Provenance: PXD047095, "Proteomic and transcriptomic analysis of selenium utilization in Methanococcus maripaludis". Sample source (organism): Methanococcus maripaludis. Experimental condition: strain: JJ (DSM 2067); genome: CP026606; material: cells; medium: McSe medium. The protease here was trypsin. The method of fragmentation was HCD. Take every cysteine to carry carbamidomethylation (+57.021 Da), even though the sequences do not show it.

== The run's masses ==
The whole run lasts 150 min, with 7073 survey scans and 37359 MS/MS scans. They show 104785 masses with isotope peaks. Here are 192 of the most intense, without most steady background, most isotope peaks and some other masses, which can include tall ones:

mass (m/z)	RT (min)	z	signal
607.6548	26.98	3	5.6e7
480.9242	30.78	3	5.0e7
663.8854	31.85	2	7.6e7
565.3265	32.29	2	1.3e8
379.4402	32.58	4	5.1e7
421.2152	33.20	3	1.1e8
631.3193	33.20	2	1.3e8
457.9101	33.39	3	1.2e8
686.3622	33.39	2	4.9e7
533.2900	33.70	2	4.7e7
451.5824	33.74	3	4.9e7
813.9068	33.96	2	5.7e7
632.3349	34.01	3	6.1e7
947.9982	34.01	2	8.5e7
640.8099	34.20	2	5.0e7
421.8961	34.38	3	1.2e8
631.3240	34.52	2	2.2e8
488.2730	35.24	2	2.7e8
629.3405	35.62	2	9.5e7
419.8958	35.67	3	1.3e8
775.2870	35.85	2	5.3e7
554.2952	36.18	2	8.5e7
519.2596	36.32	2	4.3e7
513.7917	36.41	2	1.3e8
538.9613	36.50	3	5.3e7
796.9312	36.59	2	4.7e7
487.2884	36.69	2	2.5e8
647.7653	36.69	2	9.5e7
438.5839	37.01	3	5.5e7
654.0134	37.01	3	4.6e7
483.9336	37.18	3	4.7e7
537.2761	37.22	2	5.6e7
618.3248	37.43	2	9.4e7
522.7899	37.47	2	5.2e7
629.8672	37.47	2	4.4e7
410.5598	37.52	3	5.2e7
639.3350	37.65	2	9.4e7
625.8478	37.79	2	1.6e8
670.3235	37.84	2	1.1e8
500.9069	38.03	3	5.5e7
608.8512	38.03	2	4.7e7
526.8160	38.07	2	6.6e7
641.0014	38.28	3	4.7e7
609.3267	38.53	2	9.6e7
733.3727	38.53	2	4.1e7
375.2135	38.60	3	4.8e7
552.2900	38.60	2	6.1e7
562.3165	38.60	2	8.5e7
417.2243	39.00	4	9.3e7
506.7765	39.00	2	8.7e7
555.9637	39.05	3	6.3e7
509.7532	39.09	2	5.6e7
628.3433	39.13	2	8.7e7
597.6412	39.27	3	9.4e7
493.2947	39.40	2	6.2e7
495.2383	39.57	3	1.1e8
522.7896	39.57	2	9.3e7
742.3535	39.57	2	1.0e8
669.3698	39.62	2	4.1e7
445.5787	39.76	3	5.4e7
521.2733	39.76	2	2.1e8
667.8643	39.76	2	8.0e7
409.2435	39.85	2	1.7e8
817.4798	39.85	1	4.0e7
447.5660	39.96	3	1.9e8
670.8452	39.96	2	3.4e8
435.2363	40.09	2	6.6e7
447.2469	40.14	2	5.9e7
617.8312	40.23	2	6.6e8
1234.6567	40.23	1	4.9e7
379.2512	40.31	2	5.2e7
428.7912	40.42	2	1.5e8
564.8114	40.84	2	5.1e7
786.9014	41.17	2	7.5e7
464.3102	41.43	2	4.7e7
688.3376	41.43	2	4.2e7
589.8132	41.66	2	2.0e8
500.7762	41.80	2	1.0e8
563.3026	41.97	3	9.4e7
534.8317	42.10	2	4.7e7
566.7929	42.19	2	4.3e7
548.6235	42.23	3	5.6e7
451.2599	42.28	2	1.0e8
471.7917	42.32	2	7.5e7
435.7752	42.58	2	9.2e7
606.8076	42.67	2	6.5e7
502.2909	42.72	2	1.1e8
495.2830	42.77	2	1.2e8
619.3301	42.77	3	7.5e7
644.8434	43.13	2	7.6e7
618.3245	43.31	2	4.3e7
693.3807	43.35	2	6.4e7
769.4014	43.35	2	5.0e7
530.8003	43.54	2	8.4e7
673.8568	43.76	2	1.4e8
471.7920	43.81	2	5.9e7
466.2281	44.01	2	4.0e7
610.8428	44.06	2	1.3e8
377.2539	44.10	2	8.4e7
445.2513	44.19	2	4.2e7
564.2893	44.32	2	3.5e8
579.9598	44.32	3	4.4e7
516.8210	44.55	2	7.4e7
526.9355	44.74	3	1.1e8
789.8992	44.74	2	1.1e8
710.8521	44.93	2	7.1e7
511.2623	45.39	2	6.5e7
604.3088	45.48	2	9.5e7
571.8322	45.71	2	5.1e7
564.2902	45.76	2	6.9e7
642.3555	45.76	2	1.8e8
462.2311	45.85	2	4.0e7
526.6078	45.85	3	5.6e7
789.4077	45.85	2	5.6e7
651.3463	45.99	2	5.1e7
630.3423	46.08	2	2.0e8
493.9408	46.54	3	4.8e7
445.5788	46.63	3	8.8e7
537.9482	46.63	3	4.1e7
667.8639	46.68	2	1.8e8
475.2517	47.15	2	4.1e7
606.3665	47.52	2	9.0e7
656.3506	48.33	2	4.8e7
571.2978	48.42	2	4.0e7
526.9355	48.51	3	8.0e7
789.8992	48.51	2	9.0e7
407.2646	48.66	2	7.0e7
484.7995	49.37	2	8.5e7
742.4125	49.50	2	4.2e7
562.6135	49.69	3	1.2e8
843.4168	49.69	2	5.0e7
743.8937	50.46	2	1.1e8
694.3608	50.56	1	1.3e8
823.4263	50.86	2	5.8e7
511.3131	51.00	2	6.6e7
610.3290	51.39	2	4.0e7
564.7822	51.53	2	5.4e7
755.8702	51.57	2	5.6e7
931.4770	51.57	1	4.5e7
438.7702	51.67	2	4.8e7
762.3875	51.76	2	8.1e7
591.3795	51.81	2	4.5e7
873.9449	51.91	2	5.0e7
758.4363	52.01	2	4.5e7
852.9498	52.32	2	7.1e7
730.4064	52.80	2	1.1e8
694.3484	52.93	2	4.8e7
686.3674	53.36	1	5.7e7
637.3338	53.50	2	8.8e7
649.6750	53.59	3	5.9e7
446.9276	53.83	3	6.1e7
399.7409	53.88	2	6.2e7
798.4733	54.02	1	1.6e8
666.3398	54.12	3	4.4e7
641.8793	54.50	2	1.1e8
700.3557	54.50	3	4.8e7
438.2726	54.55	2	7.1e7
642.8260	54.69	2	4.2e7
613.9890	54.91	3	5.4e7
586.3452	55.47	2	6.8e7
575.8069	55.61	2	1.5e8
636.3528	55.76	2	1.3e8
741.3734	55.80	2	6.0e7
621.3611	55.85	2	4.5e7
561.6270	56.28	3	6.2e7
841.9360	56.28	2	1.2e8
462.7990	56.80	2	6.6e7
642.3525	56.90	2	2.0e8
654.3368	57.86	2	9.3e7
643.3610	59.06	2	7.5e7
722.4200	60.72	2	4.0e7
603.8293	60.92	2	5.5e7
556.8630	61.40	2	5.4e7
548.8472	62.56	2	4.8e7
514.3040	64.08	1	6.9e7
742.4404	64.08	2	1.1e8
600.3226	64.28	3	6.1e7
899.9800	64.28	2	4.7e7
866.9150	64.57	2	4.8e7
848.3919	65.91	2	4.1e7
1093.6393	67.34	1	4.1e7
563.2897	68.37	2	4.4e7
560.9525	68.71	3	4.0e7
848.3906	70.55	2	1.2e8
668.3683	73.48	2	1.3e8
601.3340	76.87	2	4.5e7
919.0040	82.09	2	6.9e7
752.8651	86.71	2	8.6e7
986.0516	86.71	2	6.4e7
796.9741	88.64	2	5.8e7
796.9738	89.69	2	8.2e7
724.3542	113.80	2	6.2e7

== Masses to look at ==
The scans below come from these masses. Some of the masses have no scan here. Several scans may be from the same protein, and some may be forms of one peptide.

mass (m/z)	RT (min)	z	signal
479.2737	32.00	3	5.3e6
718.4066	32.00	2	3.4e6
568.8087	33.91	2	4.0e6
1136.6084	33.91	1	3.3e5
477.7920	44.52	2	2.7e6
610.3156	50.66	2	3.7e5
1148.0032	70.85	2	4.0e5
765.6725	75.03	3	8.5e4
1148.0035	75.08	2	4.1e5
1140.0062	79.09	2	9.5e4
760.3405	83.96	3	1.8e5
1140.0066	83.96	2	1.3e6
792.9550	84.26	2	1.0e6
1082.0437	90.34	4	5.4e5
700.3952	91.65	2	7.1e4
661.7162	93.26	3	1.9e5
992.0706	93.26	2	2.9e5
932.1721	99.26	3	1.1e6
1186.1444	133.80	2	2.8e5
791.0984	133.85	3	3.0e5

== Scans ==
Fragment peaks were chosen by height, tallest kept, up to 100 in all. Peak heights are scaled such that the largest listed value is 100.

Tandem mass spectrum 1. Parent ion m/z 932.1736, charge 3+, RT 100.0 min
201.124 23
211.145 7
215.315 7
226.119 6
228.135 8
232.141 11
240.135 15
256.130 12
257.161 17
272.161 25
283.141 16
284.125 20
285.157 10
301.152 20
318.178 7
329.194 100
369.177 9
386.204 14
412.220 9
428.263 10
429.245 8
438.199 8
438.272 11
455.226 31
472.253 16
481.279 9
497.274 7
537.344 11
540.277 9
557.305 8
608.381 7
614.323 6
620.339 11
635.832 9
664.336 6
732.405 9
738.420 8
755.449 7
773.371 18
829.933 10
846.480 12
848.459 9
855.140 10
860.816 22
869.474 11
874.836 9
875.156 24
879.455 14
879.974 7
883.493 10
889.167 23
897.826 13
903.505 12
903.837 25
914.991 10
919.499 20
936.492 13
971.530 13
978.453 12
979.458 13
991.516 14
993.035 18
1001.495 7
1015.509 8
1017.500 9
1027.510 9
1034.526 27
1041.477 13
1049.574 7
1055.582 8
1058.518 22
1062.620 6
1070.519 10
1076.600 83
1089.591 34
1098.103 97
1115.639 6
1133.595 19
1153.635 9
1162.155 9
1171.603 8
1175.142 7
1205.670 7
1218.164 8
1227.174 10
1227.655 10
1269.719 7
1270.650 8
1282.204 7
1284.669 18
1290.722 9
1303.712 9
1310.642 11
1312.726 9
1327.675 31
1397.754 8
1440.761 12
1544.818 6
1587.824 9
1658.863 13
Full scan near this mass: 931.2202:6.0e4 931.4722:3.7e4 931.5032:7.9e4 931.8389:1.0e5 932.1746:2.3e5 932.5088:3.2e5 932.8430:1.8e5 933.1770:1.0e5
Annotation: 232.141 [y2 +GR], 329.194 [y3 +P], 428.263 [y4 +V], 773.371 [y7 +GCQ], 1001.495 [y8 +K[Succinyl]], 201.124 [b2 +TV], 272.161 [b3 +A], 1041.477 [y9-NH3], 1397.754 [parent^2+]
Best hit: TVAVNLAGIEGTLAAGKIGGK[Succinyl]GCQVPGR
Estimated confidence: speculative
Protein: Methyl-coenzyme M reductase subunit beta (HNP88_001639, A0A7J9NPS6), if the peptide is right

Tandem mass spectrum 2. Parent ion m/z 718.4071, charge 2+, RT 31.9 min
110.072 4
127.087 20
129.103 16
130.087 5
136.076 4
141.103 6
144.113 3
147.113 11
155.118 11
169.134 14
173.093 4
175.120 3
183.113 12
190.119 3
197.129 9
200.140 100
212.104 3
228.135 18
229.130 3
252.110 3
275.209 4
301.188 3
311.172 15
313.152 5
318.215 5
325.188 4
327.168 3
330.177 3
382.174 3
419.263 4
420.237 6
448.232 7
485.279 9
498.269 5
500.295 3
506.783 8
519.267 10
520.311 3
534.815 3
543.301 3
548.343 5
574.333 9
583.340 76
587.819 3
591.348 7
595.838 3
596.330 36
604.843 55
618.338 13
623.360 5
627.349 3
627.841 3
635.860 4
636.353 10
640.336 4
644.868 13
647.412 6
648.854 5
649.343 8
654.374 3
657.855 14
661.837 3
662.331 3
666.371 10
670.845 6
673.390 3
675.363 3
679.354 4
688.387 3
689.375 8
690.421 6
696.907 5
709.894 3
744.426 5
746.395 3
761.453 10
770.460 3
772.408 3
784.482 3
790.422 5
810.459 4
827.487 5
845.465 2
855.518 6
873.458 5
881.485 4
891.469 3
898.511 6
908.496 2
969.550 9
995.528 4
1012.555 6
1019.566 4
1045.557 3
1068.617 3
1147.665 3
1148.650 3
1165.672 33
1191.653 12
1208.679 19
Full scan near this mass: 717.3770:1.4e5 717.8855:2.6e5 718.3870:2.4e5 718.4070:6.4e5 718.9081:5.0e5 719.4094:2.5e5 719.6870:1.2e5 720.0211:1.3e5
Annotation: 147.113 [y1 +K], 318.215 [y2 +K[Carbamyl]], 419.263 [y3 +T], 520.311 [y4 +T], 591.348 [y5 +A], 690.421 [y6 +V], 761.453 [y7 +A], 898.511 [y8 +H], 1012.555 [y9 +N], 506.783 [y9^2+], 1208.679 [y11 +PV], 604.843 [y11^2+], 228.135 [b2 +NI], 325.188 [b3 +P], 675.363 [b6 +VNH], 746.395 [b7 +A], 845.465 [b8 +V], 129.103 [y1-H2O], 130.087 [y1-NH3], 301.188 [y2-NH3], 673.390 [y6-NH3], 744.426 [y7-NH3], 881.485 [y8-NH3], 995.528 [y9-NH3], 498.269 [y9-NH3^2+], 1191.653 [y11-NH3], 595.838 [y11-H2O^2+], 596.330 [y11-NH3^2+], 636.353 [b12-H2O^2+], 200.140 [a2], 709.894 [parent-NH3^2+], 169.134 [PV-CO internal], 173.093 [AT internal], 197.129 [PV internal], 252.110 [NH internal], 311.172 [PVN internal], 448.232 [PVNH internal], 519.267 [PVNHA internal], 618.338 [PVNHAV internal], 110.072 [immonium H]
Best hit: NIPVNHAVATTK[Carbamyl]K
Estimated confidence: good
Protein: Methyl-coenzyme M reductase subunit beta (HNP88_001639, A0A7J9NPS6)

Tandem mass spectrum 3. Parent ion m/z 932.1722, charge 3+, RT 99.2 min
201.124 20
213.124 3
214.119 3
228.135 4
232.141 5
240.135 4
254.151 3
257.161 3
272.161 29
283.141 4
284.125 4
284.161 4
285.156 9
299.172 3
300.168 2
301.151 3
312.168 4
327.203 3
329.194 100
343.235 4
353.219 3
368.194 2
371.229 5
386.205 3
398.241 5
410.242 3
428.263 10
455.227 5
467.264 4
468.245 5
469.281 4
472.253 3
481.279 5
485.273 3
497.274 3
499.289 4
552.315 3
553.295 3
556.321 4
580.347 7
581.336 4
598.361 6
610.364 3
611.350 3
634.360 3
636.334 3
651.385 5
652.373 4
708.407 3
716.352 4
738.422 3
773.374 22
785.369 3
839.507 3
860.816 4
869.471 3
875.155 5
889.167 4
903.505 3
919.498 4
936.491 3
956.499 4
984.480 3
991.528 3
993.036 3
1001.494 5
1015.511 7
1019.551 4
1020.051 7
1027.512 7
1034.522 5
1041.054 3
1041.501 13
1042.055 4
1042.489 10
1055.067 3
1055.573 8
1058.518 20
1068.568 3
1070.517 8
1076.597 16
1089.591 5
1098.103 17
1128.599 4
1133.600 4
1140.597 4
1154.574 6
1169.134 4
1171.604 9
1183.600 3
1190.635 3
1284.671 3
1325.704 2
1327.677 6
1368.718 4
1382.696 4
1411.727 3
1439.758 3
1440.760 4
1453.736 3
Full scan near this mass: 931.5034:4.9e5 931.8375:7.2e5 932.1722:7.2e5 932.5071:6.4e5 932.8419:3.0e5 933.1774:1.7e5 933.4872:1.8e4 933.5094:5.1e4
Annotation: none
Best hit: none found

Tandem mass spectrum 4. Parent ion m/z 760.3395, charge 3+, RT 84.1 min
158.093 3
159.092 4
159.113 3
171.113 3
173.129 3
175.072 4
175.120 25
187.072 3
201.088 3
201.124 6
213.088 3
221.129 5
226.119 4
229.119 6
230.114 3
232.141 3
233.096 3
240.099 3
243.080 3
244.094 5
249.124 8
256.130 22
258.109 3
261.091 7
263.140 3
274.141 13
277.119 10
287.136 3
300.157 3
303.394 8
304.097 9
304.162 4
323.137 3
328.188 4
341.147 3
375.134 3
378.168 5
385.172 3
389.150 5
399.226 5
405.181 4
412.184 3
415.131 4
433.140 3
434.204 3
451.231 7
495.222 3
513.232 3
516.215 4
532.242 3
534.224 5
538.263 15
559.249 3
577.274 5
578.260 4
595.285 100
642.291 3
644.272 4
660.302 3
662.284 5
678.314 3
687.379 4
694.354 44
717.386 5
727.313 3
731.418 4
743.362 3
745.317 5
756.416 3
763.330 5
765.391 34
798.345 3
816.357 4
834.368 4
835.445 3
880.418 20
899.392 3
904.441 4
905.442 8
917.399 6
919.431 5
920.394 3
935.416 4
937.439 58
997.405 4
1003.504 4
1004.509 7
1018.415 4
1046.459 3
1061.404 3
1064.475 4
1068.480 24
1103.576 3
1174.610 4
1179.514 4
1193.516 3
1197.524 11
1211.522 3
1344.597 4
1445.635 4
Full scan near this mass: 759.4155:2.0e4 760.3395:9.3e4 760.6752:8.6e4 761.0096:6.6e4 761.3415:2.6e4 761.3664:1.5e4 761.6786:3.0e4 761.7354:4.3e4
Annotation: 175.120 [y1 +R], 304.162 [y2 +E], 451.231 [y3 +F], 226.119 [y3^2+], 538.263 [y4 +S], 595.285 [y5 +G], 694.354 [y6 +V], 765.391 [y7 +A], 880.418 [y8 +D], 937.439 [y9 +G], 1068.480 [y10 +M], 1197.524 [y11 +E], 1344.597 [y12 +F], 1445.635 [y13 +T], 175.072 [b2 +SS], 274.141 [b3 +V], 405.181 [b4 +M], 534.224 [b5 +E], 662.284 [b6 +Q], 763.330 [b7 +T], 834.368 [b8 +A], 935.416 [b9 +T], 1211.522 [b11 +FE], 158.093 [y1-NH3], 287.136 [y2-NH3], 434.204 [y3-NH3], 577.274 [y5-H2O], 578.260 [y5-NH3], 919.431 [y9-H2O], 1179.514 [y11-H2O], 256.130 [b3-H2O], 516.215 [b5-H2O], 644.272 [b6-H2O], 745.317 [b7-H2O], 816.357 [b8-H2O], 917.399 [b9-H2O], 1064.475 [b10-H2O], 1193.516 [b11-H2O], 171.113 [AV internal], 187.072 [DA internal], 221.129 [TF-CO internal], 230.114 [QT internal], 233.096 [ME-CO internal], 240.099 [EQ-H2O internal], 243.080 [ME-H2O internal], 244.094 [GDA internal], 249.124 [TF internal], 258.109 [EQ internal], 261.091 [ME internal], 277.119 [FE internal], 304.097 [MGD internal], 375.134 [MGDA internal], 378.168 [TFE internal], 389.150 [MEQ internal], 433.140 [EMGD internal]
Best hit: SSVMEQTATFEMGDAVGSFER
Estimated confidence: firm
Protein: Methyl-coenzyme M reductase subunit beta (HNP88_001639, A0A7J9NPS6)

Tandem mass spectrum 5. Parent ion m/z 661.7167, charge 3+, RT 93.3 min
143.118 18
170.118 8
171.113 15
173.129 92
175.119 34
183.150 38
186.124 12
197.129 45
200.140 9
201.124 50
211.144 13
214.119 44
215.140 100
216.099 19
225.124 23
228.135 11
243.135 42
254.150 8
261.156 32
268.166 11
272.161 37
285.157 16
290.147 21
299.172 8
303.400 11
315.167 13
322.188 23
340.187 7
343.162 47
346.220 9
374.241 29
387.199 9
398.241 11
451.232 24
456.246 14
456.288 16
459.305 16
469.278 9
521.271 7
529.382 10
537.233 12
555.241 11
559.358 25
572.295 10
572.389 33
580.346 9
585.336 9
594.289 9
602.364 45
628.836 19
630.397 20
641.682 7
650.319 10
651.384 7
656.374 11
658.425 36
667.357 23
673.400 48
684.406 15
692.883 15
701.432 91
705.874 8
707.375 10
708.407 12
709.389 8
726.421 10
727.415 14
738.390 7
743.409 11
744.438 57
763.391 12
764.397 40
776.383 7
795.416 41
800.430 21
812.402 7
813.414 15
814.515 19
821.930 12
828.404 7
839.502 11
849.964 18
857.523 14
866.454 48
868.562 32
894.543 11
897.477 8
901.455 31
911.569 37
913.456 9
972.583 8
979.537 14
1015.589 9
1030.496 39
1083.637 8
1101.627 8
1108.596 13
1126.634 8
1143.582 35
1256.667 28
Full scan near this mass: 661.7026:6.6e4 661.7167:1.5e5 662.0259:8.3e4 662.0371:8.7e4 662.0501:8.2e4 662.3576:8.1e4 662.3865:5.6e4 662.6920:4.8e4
Annotation: 261.156 [y3 +GGK], 374.241 [y4 +I], 602.364 [y6 +GK[Carbamyl]], 673.400 [y7 +A], 744.438 [y8 +A], 857.523 [y9 +L], 1015.589 [y11 +GT], 201.124 [b2 +TV], 272.161 [b3 +A], 726.421 [b8], 839.502 [b9 +I], 186.124 [y2-H2O], 585.336 [y6-NH3], 656.374 [y7-NH3], 727.415 [y8-NH3], 1126.634 [y12-H2O], 254.150 [b3-H2O], 580.346 [b6-H2O], 651.384 [b7-H2O], 708.407 [b8-H2O], 709.389 [b8-NH3], 1108.596 [b12-H2O], 173.129 [a2], 228.135 [IGG internal], 285.157 [AVN internal], 299.172 [NLA internal], 398.241 [AVNL internal]
Best hit: TVAVNLAGIEGTLAAGK[Carbamyl]IGGK
Estimated confidence: good
Protein: Methyl-coenzyme M reductase subunit beta (HNP88_001639, A0A7J9NPS6)

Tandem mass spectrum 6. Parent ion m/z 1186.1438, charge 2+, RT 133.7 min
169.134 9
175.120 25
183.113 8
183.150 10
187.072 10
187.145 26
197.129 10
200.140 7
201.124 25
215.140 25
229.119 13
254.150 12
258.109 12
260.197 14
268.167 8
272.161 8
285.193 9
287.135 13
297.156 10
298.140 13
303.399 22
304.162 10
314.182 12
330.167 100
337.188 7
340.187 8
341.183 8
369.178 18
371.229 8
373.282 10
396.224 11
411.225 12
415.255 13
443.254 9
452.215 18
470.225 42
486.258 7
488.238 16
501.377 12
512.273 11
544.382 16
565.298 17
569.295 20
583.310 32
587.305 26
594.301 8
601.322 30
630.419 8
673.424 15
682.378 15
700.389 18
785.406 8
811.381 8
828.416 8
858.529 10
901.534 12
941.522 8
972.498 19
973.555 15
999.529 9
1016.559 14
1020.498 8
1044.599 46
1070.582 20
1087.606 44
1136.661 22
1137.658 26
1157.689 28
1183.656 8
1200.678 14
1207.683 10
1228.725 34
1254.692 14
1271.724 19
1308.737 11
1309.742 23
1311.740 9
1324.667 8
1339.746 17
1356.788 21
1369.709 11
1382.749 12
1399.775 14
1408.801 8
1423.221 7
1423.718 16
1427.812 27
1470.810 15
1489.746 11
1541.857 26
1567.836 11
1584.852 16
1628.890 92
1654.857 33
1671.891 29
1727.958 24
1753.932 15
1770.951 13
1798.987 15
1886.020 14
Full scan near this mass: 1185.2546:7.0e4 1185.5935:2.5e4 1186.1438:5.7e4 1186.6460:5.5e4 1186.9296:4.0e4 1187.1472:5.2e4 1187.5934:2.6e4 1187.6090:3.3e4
Annotation: 260.197 [y2 +LK], 373.282 [y3 +I], 544.382 [y4 +K[Carbamyl]], 673.424 [y5 +E], 901.534 [y7 +EV], 1016.559 [y8 +D], 1087.606 [y9 +A], 1200.678 [y10 +I], 1271.724 [y11 +A], 1399.775 [y12 +Q], 1470.810 [y13 +A], 1584.852 [y14 +N], 1671.891 [y15 +S], 1770.951 [y16 +V], 215.140 [b2 +TL], 330.167 [b3 +D], 443.254 [b4 +I], 601.322 [b6 +SA], 700.389 [b7 +V], 972.498 [b10 +SNA], 999.529 [y8-NH3], 1070.582 [y9-NH3], 1183.656 [y10-NH3], 1254.692 [y11-NH3], 1382.749 [y12-NH3], 1567.836 [y14-NH3], 1654.857 [y15-NH3], 1753.932 [y16-NH3], 197.129 [b2-H2O], 512.273 [b5-H2O], 583.310 [b6-H2O], 682.378 [b7-H2O], 187.145 [a2], 415.255 [a4], 254.150 [ISA-H2O internal], 272.161 [ISA internal], 371.229 [ISAV internal]
Best hit: TLDISAVSNAQAIADEVEK[Carbamyl]ILK
Estimated confidence: good
Protein: Methyl-coenzyme M reductase subunit beta (HNP88_001639, A0A7J9NPS6)

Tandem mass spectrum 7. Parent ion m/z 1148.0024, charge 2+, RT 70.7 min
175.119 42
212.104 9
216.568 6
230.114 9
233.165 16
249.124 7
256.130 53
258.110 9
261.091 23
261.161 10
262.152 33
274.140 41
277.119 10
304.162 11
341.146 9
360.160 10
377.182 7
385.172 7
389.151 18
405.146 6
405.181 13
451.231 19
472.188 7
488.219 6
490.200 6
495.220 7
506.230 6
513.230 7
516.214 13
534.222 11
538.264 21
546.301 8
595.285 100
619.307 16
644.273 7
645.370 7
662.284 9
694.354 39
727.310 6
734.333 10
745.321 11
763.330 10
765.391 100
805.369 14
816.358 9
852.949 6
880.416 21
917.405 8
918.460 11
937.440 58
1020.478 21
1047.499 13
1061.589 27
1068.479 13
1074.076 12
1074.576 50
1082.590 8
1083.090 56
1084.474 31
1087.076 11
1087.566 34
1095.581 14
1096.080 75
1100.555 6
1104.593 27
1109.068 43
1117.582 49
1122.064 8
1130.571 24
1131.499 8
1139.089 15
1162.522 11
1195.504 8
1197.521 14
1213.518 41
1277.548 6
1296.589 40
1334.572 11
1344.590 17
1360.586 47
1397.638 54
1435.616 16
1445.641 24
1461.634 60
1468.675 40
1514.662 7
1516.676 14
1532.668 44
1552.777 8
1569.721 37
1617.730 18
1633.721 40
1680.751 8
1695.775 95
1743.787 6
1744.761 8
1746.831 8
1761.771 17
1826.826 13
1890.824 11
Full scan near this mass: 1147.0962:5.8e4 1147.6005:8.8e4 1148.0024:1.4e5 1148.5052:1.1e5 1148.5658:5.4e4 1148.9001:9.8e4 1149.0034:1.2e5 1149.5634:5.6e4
Against scan 4, this peptide measures about 15.99 Da heavier. Recurring here: that scan's y2, y3, y4, y5, y6, y7, y8 and y9. Shifted by that mass: scan 4's y10 to 1084.474, y11 to 1213.518, y12 to 1360.586, y13 to 1461.634.
Annotation: 175.119 [y1 +R], 304.162 [y2 +E], 451.231 [y3 +F], 538.264 [y4 +S], 595.285 [y5 +G], 694.354 [y6 +V], 765.391 [y7 +A], 880.416 [y8 +D], 937.440 [y9 +G], 1084.474 [y10 +M[Oxidation]], 1213.518 [y11 +E], 1360.586 [y12 +F], 1461.634 [y13 +T], 1532.668 [y14 +A], 1633.721 [y15 +T], 1761.771 [y16 +Q], 1890.824 [y17 +E], 274.140 [b3 +SSV], 405.181 [b4 +M], 534.222 [b5 +E], 662.284 [b6 +Q], 763.330 [b7 +T], 1020.478 [y10-CH4SO], 1195.504 [y11-H2O], 1296.589 [y12-CH4SO], 1397.638 [y13-CH4SO], 1468.675 [y14-CH4SO], 1514.662 [y14-H2O], 1569.721 [y15-CH4SO], 1744.761 [y16-NH3], 1826.826 [y17-CH4SO], 256.130 [b3-H2O], 516.214 [b5-H2O], 644.273 [b6-H2O], 745.321 [b7-H2O], 816.358 [b8-H2O], 917.405 [b9-H2O], 506.230 [a5], 212.104 [QT-H2O internal], 230.114 [QT internal], 249.124 [TF internal], 258.110 [EQ internal], 261.091 [ME internal], 277.119 [FE internal], 360.160 [VME internal], 389.151 [MEQ internal], 488.219 [VMEQ internal], 490.200 [MEQT internal]
Best hit: SSVMEQTATFEM[Oxidation]GDAVGSFER
Estimated confidence: firm
Protein: Methyl-coenzyme M reductase subunit beta (HNP88_001639, A0A7J9NPS6)

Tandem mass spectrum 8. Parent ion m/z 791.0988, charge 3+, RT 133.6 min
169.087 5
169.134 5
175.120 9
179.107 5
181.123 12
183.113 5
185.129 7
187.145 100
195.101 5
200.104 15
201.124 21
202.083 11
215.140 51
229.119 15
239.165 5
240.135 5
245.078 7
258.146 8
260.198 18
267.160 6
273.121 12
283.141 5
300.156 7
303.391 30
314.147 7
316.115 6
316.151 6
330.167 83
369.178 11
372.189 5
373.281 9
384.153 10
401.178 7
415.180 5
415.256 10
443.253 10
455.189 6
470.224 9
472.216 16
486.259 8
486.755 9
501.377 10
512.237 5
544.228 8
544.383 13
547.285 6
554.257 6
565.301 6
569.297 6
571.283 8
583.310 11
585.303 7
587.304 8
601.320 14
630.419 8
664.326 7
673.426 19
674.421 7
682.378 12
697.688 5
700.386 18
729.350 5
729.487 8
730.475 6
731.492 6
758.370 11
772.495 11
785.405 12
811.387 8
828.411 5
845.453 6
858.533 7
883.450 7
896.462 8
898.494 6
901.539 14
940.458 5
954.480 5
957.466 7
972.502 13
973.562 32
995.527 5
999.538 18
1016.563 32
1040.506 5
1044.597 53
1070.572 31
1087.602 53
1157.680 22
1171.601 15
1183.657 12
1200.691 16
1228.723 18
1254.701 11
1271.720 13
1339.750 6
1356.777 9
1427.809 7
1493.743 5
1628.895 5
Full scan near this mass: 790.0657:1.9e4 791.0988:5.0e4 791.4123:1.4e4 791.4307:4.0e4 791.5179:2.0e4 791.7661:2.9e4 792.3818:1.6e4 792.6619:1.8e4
The same neutral mass as scan 6, at another charge and at about the same time. Shared peaks include that scan's y3, y4, y5, y7, y8, y9, y10 and y11.
Annotation: 260.198 [y2 +LK], 373.281 [y3 +I], 187.145 [y3^2+], 544.383 [y4 +K[Carbamyl]], 673.426 [y5 +E], 772.495 [y6 +V], 901.539 [y7 +E], 1016.563 [y8 +D], 1087.602 [y9 +A], 1200.691 [y10 +I], 1271.720 [y11 +A], 215.140 [b2 +TL], 330.167 [b3 +D], 443.253 [b4 +I], 601.320 [b6 +SA], 700.386 [b7 +V], 972.502 [b10 +SNA], 1171.601 [b12 +QA], 999.538 [y8-NH3], 1070.572 [y9-NH3], 1183.657 [y10-NH3], 1254.701 [y11-NH3], 583.310 [b6-H2O], 682.378 [b7-H2O], 883.450 [b9-H2O], 415.256 [a4], 183.113 [IS-H2O internal], 185.129 [AI internal], 200.104 [AQ internal], 201.124 [IS internal], 202.083 [SN internal], 229.119 [LD internal], 240.135 [SAV-H2O internal], 245.078 [DE internal], 258.146 [SAV internal], 273.121 [SNA internal], 300.156 [IAD internal], 314.147 [NAQ internal], 316.115 [ADE internal], 316.151 [DIS internal], 372.189 [AVSN internal], 401.178 [SNAQ internal], 415.180 [ADEV internal]
Best hit: TLDISAVSNAQAIADEVEK[Carbamyl]ILK
Estimated confidence: good
Protein: Methyl-coenzyme M reductase subunit beta (HNP88_001639, A0A7J9NPS6)

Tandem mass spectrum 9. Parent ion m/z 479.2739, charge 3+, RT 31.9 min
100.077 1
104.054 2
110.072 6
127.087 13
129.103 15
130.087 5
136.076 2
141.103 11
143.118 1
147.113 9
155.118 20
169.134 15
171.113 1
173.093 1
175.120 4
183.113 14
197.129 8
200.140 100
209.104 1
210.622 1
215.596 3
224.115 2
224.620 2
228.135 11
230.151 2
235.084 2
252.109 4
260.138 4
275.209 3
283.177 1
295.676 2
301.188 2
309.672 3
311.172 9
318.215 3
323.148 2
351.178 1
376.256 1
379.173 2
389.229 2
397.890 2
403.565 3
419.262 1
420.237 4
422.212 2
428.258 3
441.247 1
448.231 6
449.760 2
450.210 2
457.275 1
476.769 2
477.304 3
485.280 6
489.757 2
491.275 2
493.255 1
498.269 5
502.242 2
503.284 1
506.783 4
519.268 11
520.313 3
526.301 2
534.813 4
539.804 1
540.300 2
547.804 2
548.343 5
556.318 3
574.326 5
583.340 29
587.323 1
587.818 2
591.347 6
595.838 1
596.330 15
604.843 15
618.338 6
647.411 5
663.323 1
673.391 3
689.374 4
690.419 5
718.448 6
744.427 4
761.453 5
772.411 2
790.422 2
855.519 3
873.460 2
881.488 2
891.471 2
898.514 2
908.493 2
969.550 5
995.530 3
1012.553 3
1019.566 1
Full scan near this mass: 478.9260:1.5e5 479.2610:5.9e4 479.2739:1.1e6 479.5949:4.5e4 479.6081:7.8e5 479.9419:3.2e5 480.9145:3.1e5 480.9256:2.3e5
The same neutral mass as scan 2, in a different charge state and at about the same time. Shared peaks include that scan's y4, y5, y6, y7, y8, y9, y9^2+ and y11^2+.
Annotation: 147.113 [y1 +K], 318.215 [y2 +K[Carbamyl]], 419.262 [y3 +T], 520.313 [y4 +T], 591.347 [y5 +A], 690.419 [y6 +V], 761.453 [y7 +A], 898.514 [y8 +H], 449.760 [y8^2+], 1012.553 [y9 +N], 506.783 [y9^2+], 556.318 [y10^2+ +V], 604.843 [y11^2+ +P], 403.565 [y11^3+], 228.135 [b2 +NI], 129.103 [y1-H2O], 130.087 [y1-NH3], 301.188 [y2-NH3], 503.284 [y4-NH3], 574.326 [y5-NH3], 673.391 [y6-NH3], 744.427 [y7-NH3], 881.488 [y8-NH3], 441.247 [y8-NH3^2+], 995.530 [y9-NH3], 498.269 [y9-NH3^2+], 547.804 [y10-NH3^2+], 595.838 [y11-H2O^2+], 596.330 [y11-NH3^2+], 200.140 [a2], 143.118 [AV-CO internal], 169.134 [PV-CO internal], 171.113 [AV internal], 173.093 [AT internal], 197.129 [PV internal], 209.104 [HA internal], 224.115 [NH-CO internal], 252.109 [NH internal], 311.172 [PVN internal], 323.148 [NHA internal], 351.178 [VNH internal], 448.231 [PVNH internal], 519.268 [PVNHA internal], 618.338 [PVNHAV internal], 110.072 [immonium H]
Best hit: NIPVNHAVATTK[Carbamyl]K
Estimated confidence: good
Protein: Methyl-coenzyme M reductase subunit beta (HNP88_001639, A0A7J9NPS6)

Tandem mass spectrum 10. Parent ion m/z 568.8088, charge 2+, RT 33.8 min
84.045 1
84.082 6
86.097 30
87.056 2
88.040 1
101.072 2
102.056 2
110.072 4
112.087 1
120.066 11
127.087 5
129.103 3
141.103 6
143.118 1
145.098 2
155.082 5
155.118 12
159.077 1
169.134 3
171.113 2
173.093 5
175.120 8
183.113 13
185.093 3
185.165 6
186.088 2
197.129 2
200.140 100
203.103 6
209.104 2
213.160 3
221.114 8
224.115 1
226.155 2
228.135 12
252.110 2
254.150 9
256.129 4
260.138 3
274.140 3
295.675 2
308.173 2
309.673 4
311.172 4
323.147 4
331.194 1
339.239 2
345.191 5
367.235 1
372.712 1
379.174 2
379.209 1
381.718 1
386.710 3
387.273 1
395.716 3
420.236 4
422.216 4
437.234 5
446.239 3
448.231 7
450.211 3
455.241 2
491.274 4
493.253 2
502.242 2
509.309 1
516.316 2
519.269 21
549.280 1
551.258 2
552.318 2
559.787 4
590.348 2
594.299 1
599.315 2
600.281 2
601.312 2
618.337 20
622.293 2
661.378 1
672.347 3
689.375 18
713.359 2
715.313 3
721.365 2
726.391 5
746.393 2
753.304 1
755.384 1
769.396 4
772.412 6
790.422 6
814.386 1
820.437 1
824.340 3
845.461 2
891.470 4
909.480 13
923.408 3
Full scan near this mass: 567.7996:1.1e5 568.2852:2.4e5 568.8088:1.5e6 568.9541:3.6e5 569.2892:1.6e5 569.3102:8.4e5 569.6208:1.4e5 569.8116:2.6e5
Relative to scan 2, the neutral mass is about 299.20 Da lighter. The peaks in common include scan 2's b2, b7 and b8. Shifted by that mass: scan 2's y3 to 120.066 (y1 here), y4 to 221.114 (y2 here), y8 to 599.315 (y6 here), y9 to 713.359 (y7 here), y11 to 909.480 (y9 here).
Annotation: 120.066 [y1 +T], 221.114 [y2 +T], 599.315 [y6], 713.359 [y7 +N], 909.480 [y9 +PV], 455.241 [y9^2+], 228.135 [b2 +NI], 746.393 [b7], 845.461 [b8 +V], 102.056 [y1-H2O], 203.103 [y2-H2O], 274.140 [y3-H2O], 891.470 [y9-H2O], 446.239 [y9-H2O^2+], 87.056 [a1], 200.140 [a2], 143.118 [AV-CO internal], 145.098 [AT-CO internal], 155.082 [AT-H2O internal], 169.134 [PV-CO internal], 171.113 [AV internal], 173.093 [AT internal], 197.129 [PV internal], 209.104 [HA internal], 224.115 [NH-CO internal], 252.110 [NH internal], 308.173 [HAV internal], 311.172 [PVN internal], 323.147 [NHA internal], 379.209 [HAVA internal], 422.216 [VNHA internal], 448.231 [PVNH internal], 519.269 [PVNHA internal], 618.337 [PVNHAV internal], 86.097 [immonium L/I], 110.072 [immonium H]
Best hit: NIPVNHAVATT
Estimated confidence: firm
Protein: Methyl-coenzyme M reductase subunit beta (HNP88_001639, A0A7J9NPS6)

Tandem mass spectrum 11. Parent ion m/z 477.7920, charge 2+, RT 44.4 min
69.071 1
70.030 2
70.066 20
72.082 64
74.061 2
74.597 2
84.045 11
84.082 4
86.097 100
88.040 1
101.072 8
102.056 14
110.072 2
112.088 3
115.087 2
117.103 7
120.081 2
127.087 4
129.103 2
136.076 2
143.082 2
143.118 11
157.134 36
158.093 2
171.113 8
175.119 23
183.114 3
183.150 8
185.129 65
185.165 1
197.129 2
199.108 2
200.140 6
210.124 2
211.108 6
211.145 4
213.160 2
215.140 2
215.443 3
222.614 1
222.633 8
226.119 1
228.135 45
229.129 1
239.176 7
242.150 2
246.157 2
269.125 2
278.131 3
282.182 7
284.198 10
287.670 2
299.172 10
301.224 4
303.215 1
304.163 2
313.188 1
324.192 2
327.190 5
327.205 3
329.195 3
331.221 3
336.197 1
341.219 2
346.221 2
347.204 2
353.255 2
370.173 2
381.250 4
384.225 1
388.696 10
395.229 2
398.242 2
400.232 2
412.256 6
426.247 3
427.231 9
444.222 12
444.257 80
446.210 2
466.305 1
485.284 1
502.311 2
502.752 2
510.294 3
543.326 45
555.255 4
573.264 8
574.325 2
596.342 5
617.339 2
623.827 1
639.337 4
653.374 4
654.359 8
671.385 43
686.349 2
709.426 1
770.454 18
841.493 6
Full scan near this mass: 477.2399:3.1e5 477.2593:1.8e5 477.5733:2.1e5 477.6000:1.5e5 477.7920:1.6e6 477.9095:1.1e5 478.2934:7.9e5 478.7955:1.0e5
Annotation: 175.119 [y1 +R], 246.157 [y2 +A], 347.204 [y3 +T], 444.257 [y4 +P], 222.633 [y4^2+], 543.326 [y5 +V], 671.385 [y6 +Q], 336.197 [y6^2+], 770.454 [y7 +V], 841.493 [y8 +A], 185.129 [b2 +LA], 284.198 [b3 +V], 412.256 [b4 +Q], 709.426 [b7 +VPT], 158.093 [y1-NH3], 229.129 [y2-NH3], 329.195 [y3-H2O], 426.247 [y4-H2O], 427.231 [y4-NH3], 653.374 [y6-H2O], 654.359 [y6-NH3], 327.190 [y6-H2O^2+], 395.229 [b4-NH3], 157.134 [a2], 143.118 [AV-CO internal], 171.113 [AV internal], 197.129 [VP internal], 199.108 [PT internal], 200.140 [VQ-CO internal], 228.135 [VQ internal], 299.172 [AVQ internal], 327.205 [VQV internal], 398.242 [AVQV internal], 70.066 [immonium P], 72.082 [immonium V], 74.061 [immonium T], 84.045 [immonium Q-NH3], 86.097 [immonium L/I], 101.072 [immonium Q], 112.088 [immonium R-NH3]
Best hit: LAVQVPTAR
Estimated confidence: firm
Protein: Methyl-coenzyme M reductase subunit beta (HNP88_001639, A0A7J9NPS6)

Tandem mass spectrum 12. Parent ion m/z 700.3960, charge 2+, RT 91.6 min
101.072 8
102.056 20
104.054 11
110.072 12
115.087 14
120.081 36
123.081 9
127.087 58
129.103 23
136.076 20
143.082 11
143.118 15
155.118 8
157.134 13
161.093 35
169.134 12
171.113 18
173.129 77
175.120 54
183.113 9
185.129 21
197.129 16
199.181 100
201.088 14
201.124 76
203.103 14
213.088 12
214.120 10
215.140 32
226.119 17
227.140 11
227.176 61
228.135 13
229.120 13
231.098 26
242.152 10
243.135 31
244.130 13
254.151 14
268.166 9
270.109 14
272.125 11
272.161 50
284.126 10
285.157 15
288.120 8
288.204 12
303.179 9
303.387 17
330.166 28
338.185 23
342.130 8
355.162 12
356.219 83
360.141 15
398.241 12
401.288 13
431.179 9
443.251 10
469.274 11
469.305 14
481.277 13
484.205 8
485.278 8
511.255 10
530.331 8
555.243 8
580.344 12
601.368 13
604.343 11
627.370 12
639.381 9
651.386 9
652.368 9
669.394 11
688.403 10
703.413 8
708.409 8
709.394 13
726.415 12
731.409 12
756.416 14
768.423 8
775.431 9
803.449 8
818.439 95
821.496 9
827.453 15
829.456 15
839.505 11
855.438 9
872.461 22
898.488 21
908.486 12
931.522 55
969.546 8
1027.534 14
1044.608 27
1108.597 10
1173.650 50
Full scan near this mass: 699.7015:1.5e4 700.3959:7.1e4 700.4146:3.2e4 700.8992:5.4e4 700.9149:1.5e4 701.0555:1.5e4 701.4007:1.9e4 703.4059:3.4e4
Relative to scan 5, this peptide measures about 583.35 Da lighter. Shared peaks include that scan's b2, b3, b8 and b9. Moved by the same mass: scan 5's y8 to 161.093 (y2 here).
Annotation: 161.093 [y2 +AA], 201.124 [b2 +TV], 272.161 [b3 +A], 485.278 [b5 +VN], 669.394 [b7 +LA], 726.415 [b8 +G], 839.505 [b9 +I], 143.082 [y2-H2O], 183.113 [b2-H2O], 254.151 [b3-H2O], 580.344 [b6-H2O], 651.386 [b7-H2O], 652.368 [b7-NH3], 708.409 [b8-H2O], 709.394 [b8-NH3], 821.496 [b9-H2O], 1108.597 [b12-H2O], 173.129 [a2], 102.056 [immonium E]
Best hit: TVAVNLAGIEGTLAA
Estimated confidence: firm
Protein: Methyl-coenzyme M reductase subunit beta (HNP88_001639, A0A7J9NPS6)

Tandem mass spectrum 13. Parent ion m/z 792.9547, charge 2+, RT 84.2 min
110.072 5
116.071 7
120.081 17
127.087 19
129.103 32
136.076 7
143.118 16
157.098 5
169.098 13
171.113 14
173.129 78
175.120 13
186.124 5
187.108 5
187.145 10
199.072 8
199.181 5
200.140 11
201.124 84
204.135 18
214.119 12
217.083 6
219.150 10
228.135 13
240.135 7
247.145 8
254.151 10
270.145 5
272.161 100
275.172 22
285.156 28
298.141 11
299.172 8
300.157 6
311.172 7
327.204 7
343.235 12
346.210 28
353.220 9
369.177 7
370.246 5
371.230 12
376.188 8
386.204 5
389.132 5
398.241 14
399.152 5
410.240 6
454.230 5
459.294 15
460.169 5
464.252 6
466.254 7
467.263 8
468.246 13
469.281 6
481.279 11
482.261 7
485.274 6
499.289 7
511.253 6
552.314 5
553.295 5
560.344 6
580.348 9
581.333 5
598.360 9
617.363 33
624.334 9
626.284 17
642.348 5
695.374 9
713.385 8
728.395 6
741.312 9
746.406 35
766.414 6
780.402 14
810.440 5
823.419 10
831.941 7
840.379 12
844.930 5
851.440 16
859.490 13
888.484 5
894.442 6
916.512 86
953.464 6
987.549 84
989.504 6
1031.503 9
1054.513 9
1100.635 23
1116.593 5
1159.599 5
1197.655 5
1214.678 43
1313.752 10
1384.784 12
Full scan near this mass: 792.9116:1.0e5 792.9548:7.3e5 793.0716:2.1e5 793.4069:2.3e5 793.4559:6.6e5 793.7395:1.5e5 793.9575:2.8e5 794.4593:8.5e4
Compared with scan 12, the neutral mass is about 185.12 Da heavier. The peaks in common include that scan's b2, b3 and b5. Shifted by that mass: scan 12's y2 to 346.210 (y4 here).
Annotation: 204.135 [y2 +GK], 275.172 [y3 +A], 346.210 [y4 +A], 459.294 [y5 +L], 560.344 [y6 +T], 617.363 [y7 +G], 746.406 [y8 +E], 859.490 [y9 +I], 916.512 [y10 +G], 987.549 [y11 +A], 1100.635 [y12 +L], 1214.678 [y13 +N], 1313.752 [y14 +V], 1384.784 [y15 +A], 201.124 [b2 +TV], 272.161 [b3 +A], 371.230 [b4 +V], 485.274 [b5 +N], 598.360 [b6 +L], 129.103 [y1-H2O], 186.124 [y2-H2O], 187.108 [y2-NH3], 728.395 [y8-H2O], 1197.655 [y13-NH3], 254.151 [b3-H2O], 353.220 [b4-H2O], 467.263 [b5-H2O], 468.246 [b5-NH3], 580.348 [b6-H2O], 581.333 [b6-NH3], 173.129 [a2], 343.235 [a4], 143.118 [VA-CO internal], 171.113 [VA internal], 200.140 [NL-CO internal], 214.119 [VN internal], 228.135 [NL internal], 285.156 [AVN internal], 299.172 [NLA internal], 300.157 [GIE internal], 327.204 [VNL internal], 398.241 [AVNL internal]
Best hit: TVAVNLAGIEGTLAAGK
Estimated confidence: firm
Protein: Methyl-coenzyme M reductase subunit beta (HNP88_001639, A0A7J9NPS6)

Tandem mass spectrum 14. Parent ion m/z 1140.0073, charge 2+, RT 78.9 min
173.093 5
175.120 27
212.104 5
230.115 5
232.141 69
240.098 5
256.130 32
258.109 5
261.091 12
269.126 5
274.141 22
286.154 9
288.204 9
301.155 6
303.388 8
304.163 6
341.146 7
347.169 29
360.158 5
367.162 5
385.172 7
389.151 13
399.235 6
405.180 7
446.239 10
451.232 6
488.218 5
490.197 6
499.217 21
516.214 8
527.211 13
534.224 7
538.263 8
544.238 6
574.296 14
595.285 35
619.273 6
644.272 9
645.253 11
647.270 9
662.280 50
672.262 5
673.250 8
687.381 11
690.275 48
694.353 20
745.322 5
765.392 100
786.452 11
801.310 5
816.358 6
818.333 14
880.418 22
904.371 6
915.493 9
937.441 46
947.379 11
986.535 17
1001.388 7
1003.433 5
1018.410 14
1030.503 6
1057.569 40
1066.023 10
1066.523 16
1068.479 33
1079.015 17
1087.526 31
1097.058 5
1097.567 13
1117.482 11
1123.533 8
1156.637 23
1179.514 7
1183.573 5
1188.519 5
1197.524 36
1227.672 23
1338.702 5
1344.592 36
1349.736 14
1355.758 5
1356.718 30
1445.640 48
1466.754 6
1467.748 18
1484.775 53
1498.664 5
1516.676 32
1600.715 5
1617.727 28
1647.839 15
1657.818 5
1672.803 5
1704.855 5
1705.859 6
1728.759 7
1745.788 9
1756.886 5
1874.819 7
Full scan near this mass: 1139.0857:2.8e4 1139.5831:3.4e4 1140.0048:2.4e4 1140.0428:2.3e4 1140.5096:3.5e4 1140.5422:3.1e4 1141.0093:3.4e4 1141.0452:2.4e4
The same neutral mass as scan 4, at another charge, but 5 min earlier. Recurring here: scan 4's y6, y7, y8, y9, y10, y11, y12 and y13.
Annotation: 175.120 [y1 +R], 304.163 [y2 +E], 451.232 [y3 +F], 538.263 [y4 +S], 595.285 [y5 +G], 694.353 [y6 +V], 765.392 [y7 +A], 880.418 [y8 +D], 937.441 [y9 +G], 1068.479 [y10 +M], 1197.524 [y11 +E], 1344.592 [y12 +F], 1445.640 [y13 +T], 1516.676 [y14 +A], 1617.727 [y15 +T], 1745.788 [y16 +Q], 1874.819 [y17 +E], 1003.433 [y18^2+ +M], 274.141 [b3 +SSV], 405.180 [b4 +M], 534.224 [b5 +E], 662.280 [b6 +Q], 286.154 [y2-H2O], 1179.514 [y11-H2O], 1498.664 [y14-H2O], 1728.759 [y16-NH3], 256.130 [b3-H2O], 516.214 [b5-H2O], 644.272 [b6-H2O], 645.253 [b6-NH3], 745.322 [b7-H2O], 816.358 [b8-H2O], 173.093 [TA internal], 212.104 [QT-H2O internal], 230.115 [QT internal], 240.098 [EQ-H2O internal], 258.109 [EQ internal], 261.091 [ME internal], 360.158 [VME internal], 389.151 [MEQ internal], 488.218 [VMEQ internal], 490.197 [MEQT internal]
Best hit: SSVMEQTATFEMGDAVGSFER
Estimated confidence: firm
Protein: Methyl-coenzyme M reductase subunit beta (HNP88_001639, A0A7J9NPS6)

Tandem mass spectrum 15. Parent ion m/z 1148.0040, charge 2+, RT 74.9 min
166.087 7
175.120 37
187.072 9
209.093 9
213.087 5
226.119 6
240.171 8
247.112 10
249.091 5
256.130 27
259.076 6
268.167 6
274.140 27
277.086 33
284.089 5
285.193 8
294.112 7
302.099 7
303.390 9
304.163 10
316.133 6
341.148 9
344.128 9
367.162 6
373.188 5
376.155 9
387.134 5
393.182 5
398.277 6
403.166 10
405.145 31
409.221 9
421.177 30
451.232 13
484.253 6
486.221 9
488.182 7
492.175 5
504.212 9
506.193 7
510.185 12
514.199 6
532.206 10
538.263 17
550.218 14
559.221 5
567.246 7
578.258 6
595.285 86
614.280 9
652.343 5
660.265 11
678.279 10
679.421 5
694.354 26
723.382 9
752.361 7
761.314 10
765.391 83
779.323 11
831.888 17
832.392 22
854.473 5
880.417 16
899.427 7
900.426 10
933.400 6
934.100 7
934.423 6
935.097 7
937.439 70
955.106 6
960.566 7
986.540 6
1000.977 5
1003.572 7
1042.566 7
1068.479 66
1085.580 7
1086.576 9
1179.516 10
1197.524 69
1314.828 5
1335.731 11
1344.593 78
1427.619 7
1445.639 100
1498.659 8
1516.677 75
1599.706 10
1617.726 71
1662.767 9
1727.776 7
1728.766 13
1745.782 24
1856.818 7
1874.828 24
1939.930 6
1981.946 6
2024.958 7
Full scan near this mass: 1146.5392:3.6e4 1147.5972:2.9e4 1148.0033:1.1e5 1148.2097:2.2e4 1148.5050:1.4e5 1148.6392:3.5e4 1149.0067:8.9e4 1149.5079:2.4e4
Same precursor as scan 7, but 4 min later. A modification may sit on another residue here, which would move the fragments between the two sites. The peaks in common include that scan's y2, y3, y4, y5, y6, y7, y8 and y9.
Annotation: 175.120 [y1 +R], 304.163 [y2 +E], 451.232 [y3 +F], 538.263 [y4 +S], 595.285 [y5 +G], 694.354 [y6 +V], 765.391 [y7 +A], 880.417 [y8 +D], 937.439 [y9 +G], 1068.479 [y10 +M], 1197.524 [y11 +E], 1344.593 [y12 +F], 1445.639 [y13 +T], 1516.677 [y14 +A], 1617.726 [y15 +T], 1745.782 [y16 +Q], 1874.828 [y17 +E], 274.140 [b3 +SSV], 421.177 [b4 +M[Oxidation]], 550.218 [b5 +E], 678.279 [b6 +Q], 779.323 [b7 +T], 578.258 [y5-NH3], 1179.516 [y11-H2O], 1427.619 [y13-H2O], 1498.659 [y14-H2O], 1599.706 [y15-H2O], 1727.776 [y16-H2O], 1728.766 [y16-NH3], 1856.818 [y17-H2O], 256.130 [b3-H2O], 403.166 [b4-H2O], 486.221 [b5-CH4SO], 532.206 [b5-H2O], 614.280 [b6-CH4SO], 660.265 [b6-H2O], 761.314 [b7-H2O], 933.400 [b9-H2O], 393.182 [a4], 187.072 [DA internal], 247.112 [VM[Oxidation] internal], 249.091 [M[Oxidation]E-CO internal], 259.076 [M[Oxidation]E-H2O internal], 277.086 [M[Oxidation]E internal], 376.155 [VM[Oxidation]E internal], 387.134 [M[Oxidation]EQ-H2O internal], 405.145 [M[Oxidation]EQ internal], 504.212 [VM[Oxidation]EQ internal], 506.193 [M[Oxidation]EQT internal]
Best hit: SSVM[Oxidation]EQTATFEMGDAVGSFER
Estimated confidence: firm
Protein: Methyl-coenzyme M reductase subunit beta (HNP88_001639, A0A7J9NPS6)

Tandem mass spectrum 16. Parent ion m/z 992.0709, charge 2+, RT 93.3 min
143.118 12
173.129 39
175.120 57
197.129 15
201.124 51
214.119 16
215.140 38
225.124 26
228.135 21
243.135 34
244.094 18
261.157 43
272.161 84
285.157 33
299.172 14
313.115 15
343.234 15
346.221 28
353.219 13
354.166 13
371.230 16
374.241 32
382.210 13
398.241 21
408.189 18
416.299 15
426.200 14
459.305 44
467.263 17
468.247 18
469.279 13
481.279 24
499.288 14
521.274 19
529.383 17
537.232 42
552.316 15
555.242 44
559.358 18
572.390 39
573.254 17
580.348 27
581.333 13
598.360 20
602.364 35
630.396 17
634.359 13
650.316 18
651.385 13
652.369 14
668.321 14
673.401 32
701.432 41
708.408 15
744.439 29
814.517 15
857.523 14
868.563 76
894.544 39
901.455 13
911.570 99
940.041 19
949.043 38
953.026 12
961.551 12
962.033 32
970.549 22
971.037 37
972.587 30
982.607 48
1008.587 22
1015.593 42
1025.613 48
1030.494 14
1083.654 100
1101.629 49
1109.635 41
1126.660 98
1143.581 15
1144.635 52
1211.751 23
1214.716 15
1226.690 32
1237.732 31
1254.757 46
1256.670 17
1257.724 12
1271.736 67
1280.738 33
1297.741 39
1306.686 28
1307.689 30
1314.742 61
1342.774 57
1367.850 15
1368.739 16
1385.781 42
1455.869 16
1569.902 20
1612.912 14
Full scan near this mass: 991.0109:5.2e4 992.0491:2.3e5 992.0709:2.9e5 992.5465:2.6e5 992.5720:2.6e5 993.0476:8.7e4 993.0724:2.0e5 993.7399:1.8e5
Same neutral mass as scan 5, in a different charge state and at about the same time. Recurring here: scan 5's b3, y3, y4, y6, y7, y8, y9 and y11.
Annotation: 261.157 [y3 +GGK], 374.241 [y4 +I], 602.364 [y6 +GK[Carbamyl]], 673.401 [y7 +A], 744.439 [y8 +A], 857.523 [y9 +L], 1015.593 [y11 +GT], 1144.635 [y12 +E], 1257.724 [y13 +I], 1314.742 [y14 +G], 1385.781 [y15 +A], 1612.912 [y17 +NL], 201.124 [b2 +TV], 272.161 [b3 +A], 371.230 [b4 +V], 598.360 [b6 +NL], 353.219 [b4-H2O], 467.263 [b5-H2O], 468.247 [b5-NH3], 580.348 [b6-H2O], 581.333 [b6-NH3], 651.385 [b7-H2O], 652.369 [b7-NH3], 708.408 [b8-H2O], 173.129 [a2], 343.234 [a4], 228.135 [IGG internal], 285.157 [AVN internal], 299.172 [NLA internal], 398.241 [AVNL internal]
Best hit: TVAVNLAGIEGTLAAGK[Carbamyl]IGGK
Estimated confidence: good
Protein: Methyl-coenzyme M reductase subunit beta (HNP88_001639, A0A7J9NPS6)

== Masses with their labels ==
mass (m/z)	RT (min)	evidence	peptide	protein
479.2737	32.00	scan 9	NIPVNHAVATTK[Carbamyl]K	Methyl-coenzyme M reductase subunit beta (A0A7J9NPS6)
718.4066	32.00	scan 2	NIPVNHAVATTK[Carbamyl]K	Methyl-coenzyme M reductase subunit beta (A0A7J9NPS6)
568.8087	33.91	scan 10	NIPVNHAVATT	Methyl-coenzyme M reductase subunit beta (A0A7J9NPS6)
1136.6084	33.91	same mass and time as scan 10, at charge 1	NIPVNHAVATT	Methyl-coenzyme M reductase subunit beta (A0A7J9NPS6)
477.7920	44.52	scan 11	LAVQVPTAR	Methyl-coenzyme M reductase subunit beta (A0A7J9NPS6)
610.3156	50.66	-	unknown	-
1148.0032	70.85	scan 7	SSVMEQTATFEM[Oxidation]GDAVGSFER	Methyl-coenzyme M reductase subunit beta (A0A7J9NPS6)
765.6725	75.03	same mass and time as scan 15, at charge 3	SSVM[Oxidation]EQTATFEMGDAVGSFER	Methyl-coenzyme M reductase subunit beta (A0A7J9NPS6)
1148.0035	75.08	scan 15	SSVM[Oxidation]EQTATFEMGDAVGSFER	Methyl-coenzyme M reductase subunit beta (A0A7J9NPS6)
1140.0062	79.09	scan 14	SSVMEQTATFEMGDAVGSFER	Methyl-coenzyme M reductase subunit beta (A0A7J9NPS6)
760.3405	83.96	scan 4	SSVMEQTATFEMGDAVGSFER	Methyl-coenzyme M reductase subunit beta (A0A7J9NPS6)
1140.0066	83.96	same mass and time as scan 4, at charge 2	SSVMEQTATFEMGDAVGSFER	Methyl-coenzyme M reductase subunit beta (A0A7J9NPS6)
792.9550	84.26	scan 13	TVAVNLAGIEGTLAAGK	Methyl-coenzyme M reductase subunit beta (A0A7J9NPS6)
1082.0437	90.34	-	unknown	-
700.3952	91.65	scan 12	TVAVNLAGIEGTLAA	Methyl-coenzyme M reductase subunit beta (A0A7J9NPS6)
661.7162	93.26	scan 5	TVAVNLAGIEGTLAAGK[Carbamyl]IGGK	Methyl-coenzyme M reductase subunit beta (A0A7J9NPS6)
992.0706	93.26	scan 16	TVAVNLAGIEGTLAAGK[Carbamyl]IGGK	Methyl-coenzyme M reductase subunit beta (A0A7J9NPS6)
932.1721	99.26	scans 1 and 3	TVAVNLAGIEGTLAAGKIGGK[Succinyl]GCQVPGR (only a guess)	Methyl-coenzyme M reductase subunit beta (A0A7J9NPS6), if the peptide is right
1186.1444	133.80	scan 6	TLDISAVSNAQAIADEVEK[Carbamyl]ILK	Methyl-coenzyme M reductase subunit beta (A0A7J9NPS6)
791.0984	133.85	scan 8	TLDISAVSNAQAIADEVEK[Carbamyl]ILK	Methyl-coenzyme M reductase subunit beta (A0A7J9NPS6)

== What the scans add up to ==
- Scans 2, 4, 5, 6, 7, 8, 9, 10, 11, 12, 13, 14, 15 and 16: 8 peptides of Methyl-coenzyme M reductase subunit beta (HNP88_001639, A0A7J9NPS6). These scans cover residues 45-65, 73-94, 112-120, 194-206 and 215-235 of its 443 residues. Scan 1 may belong here too.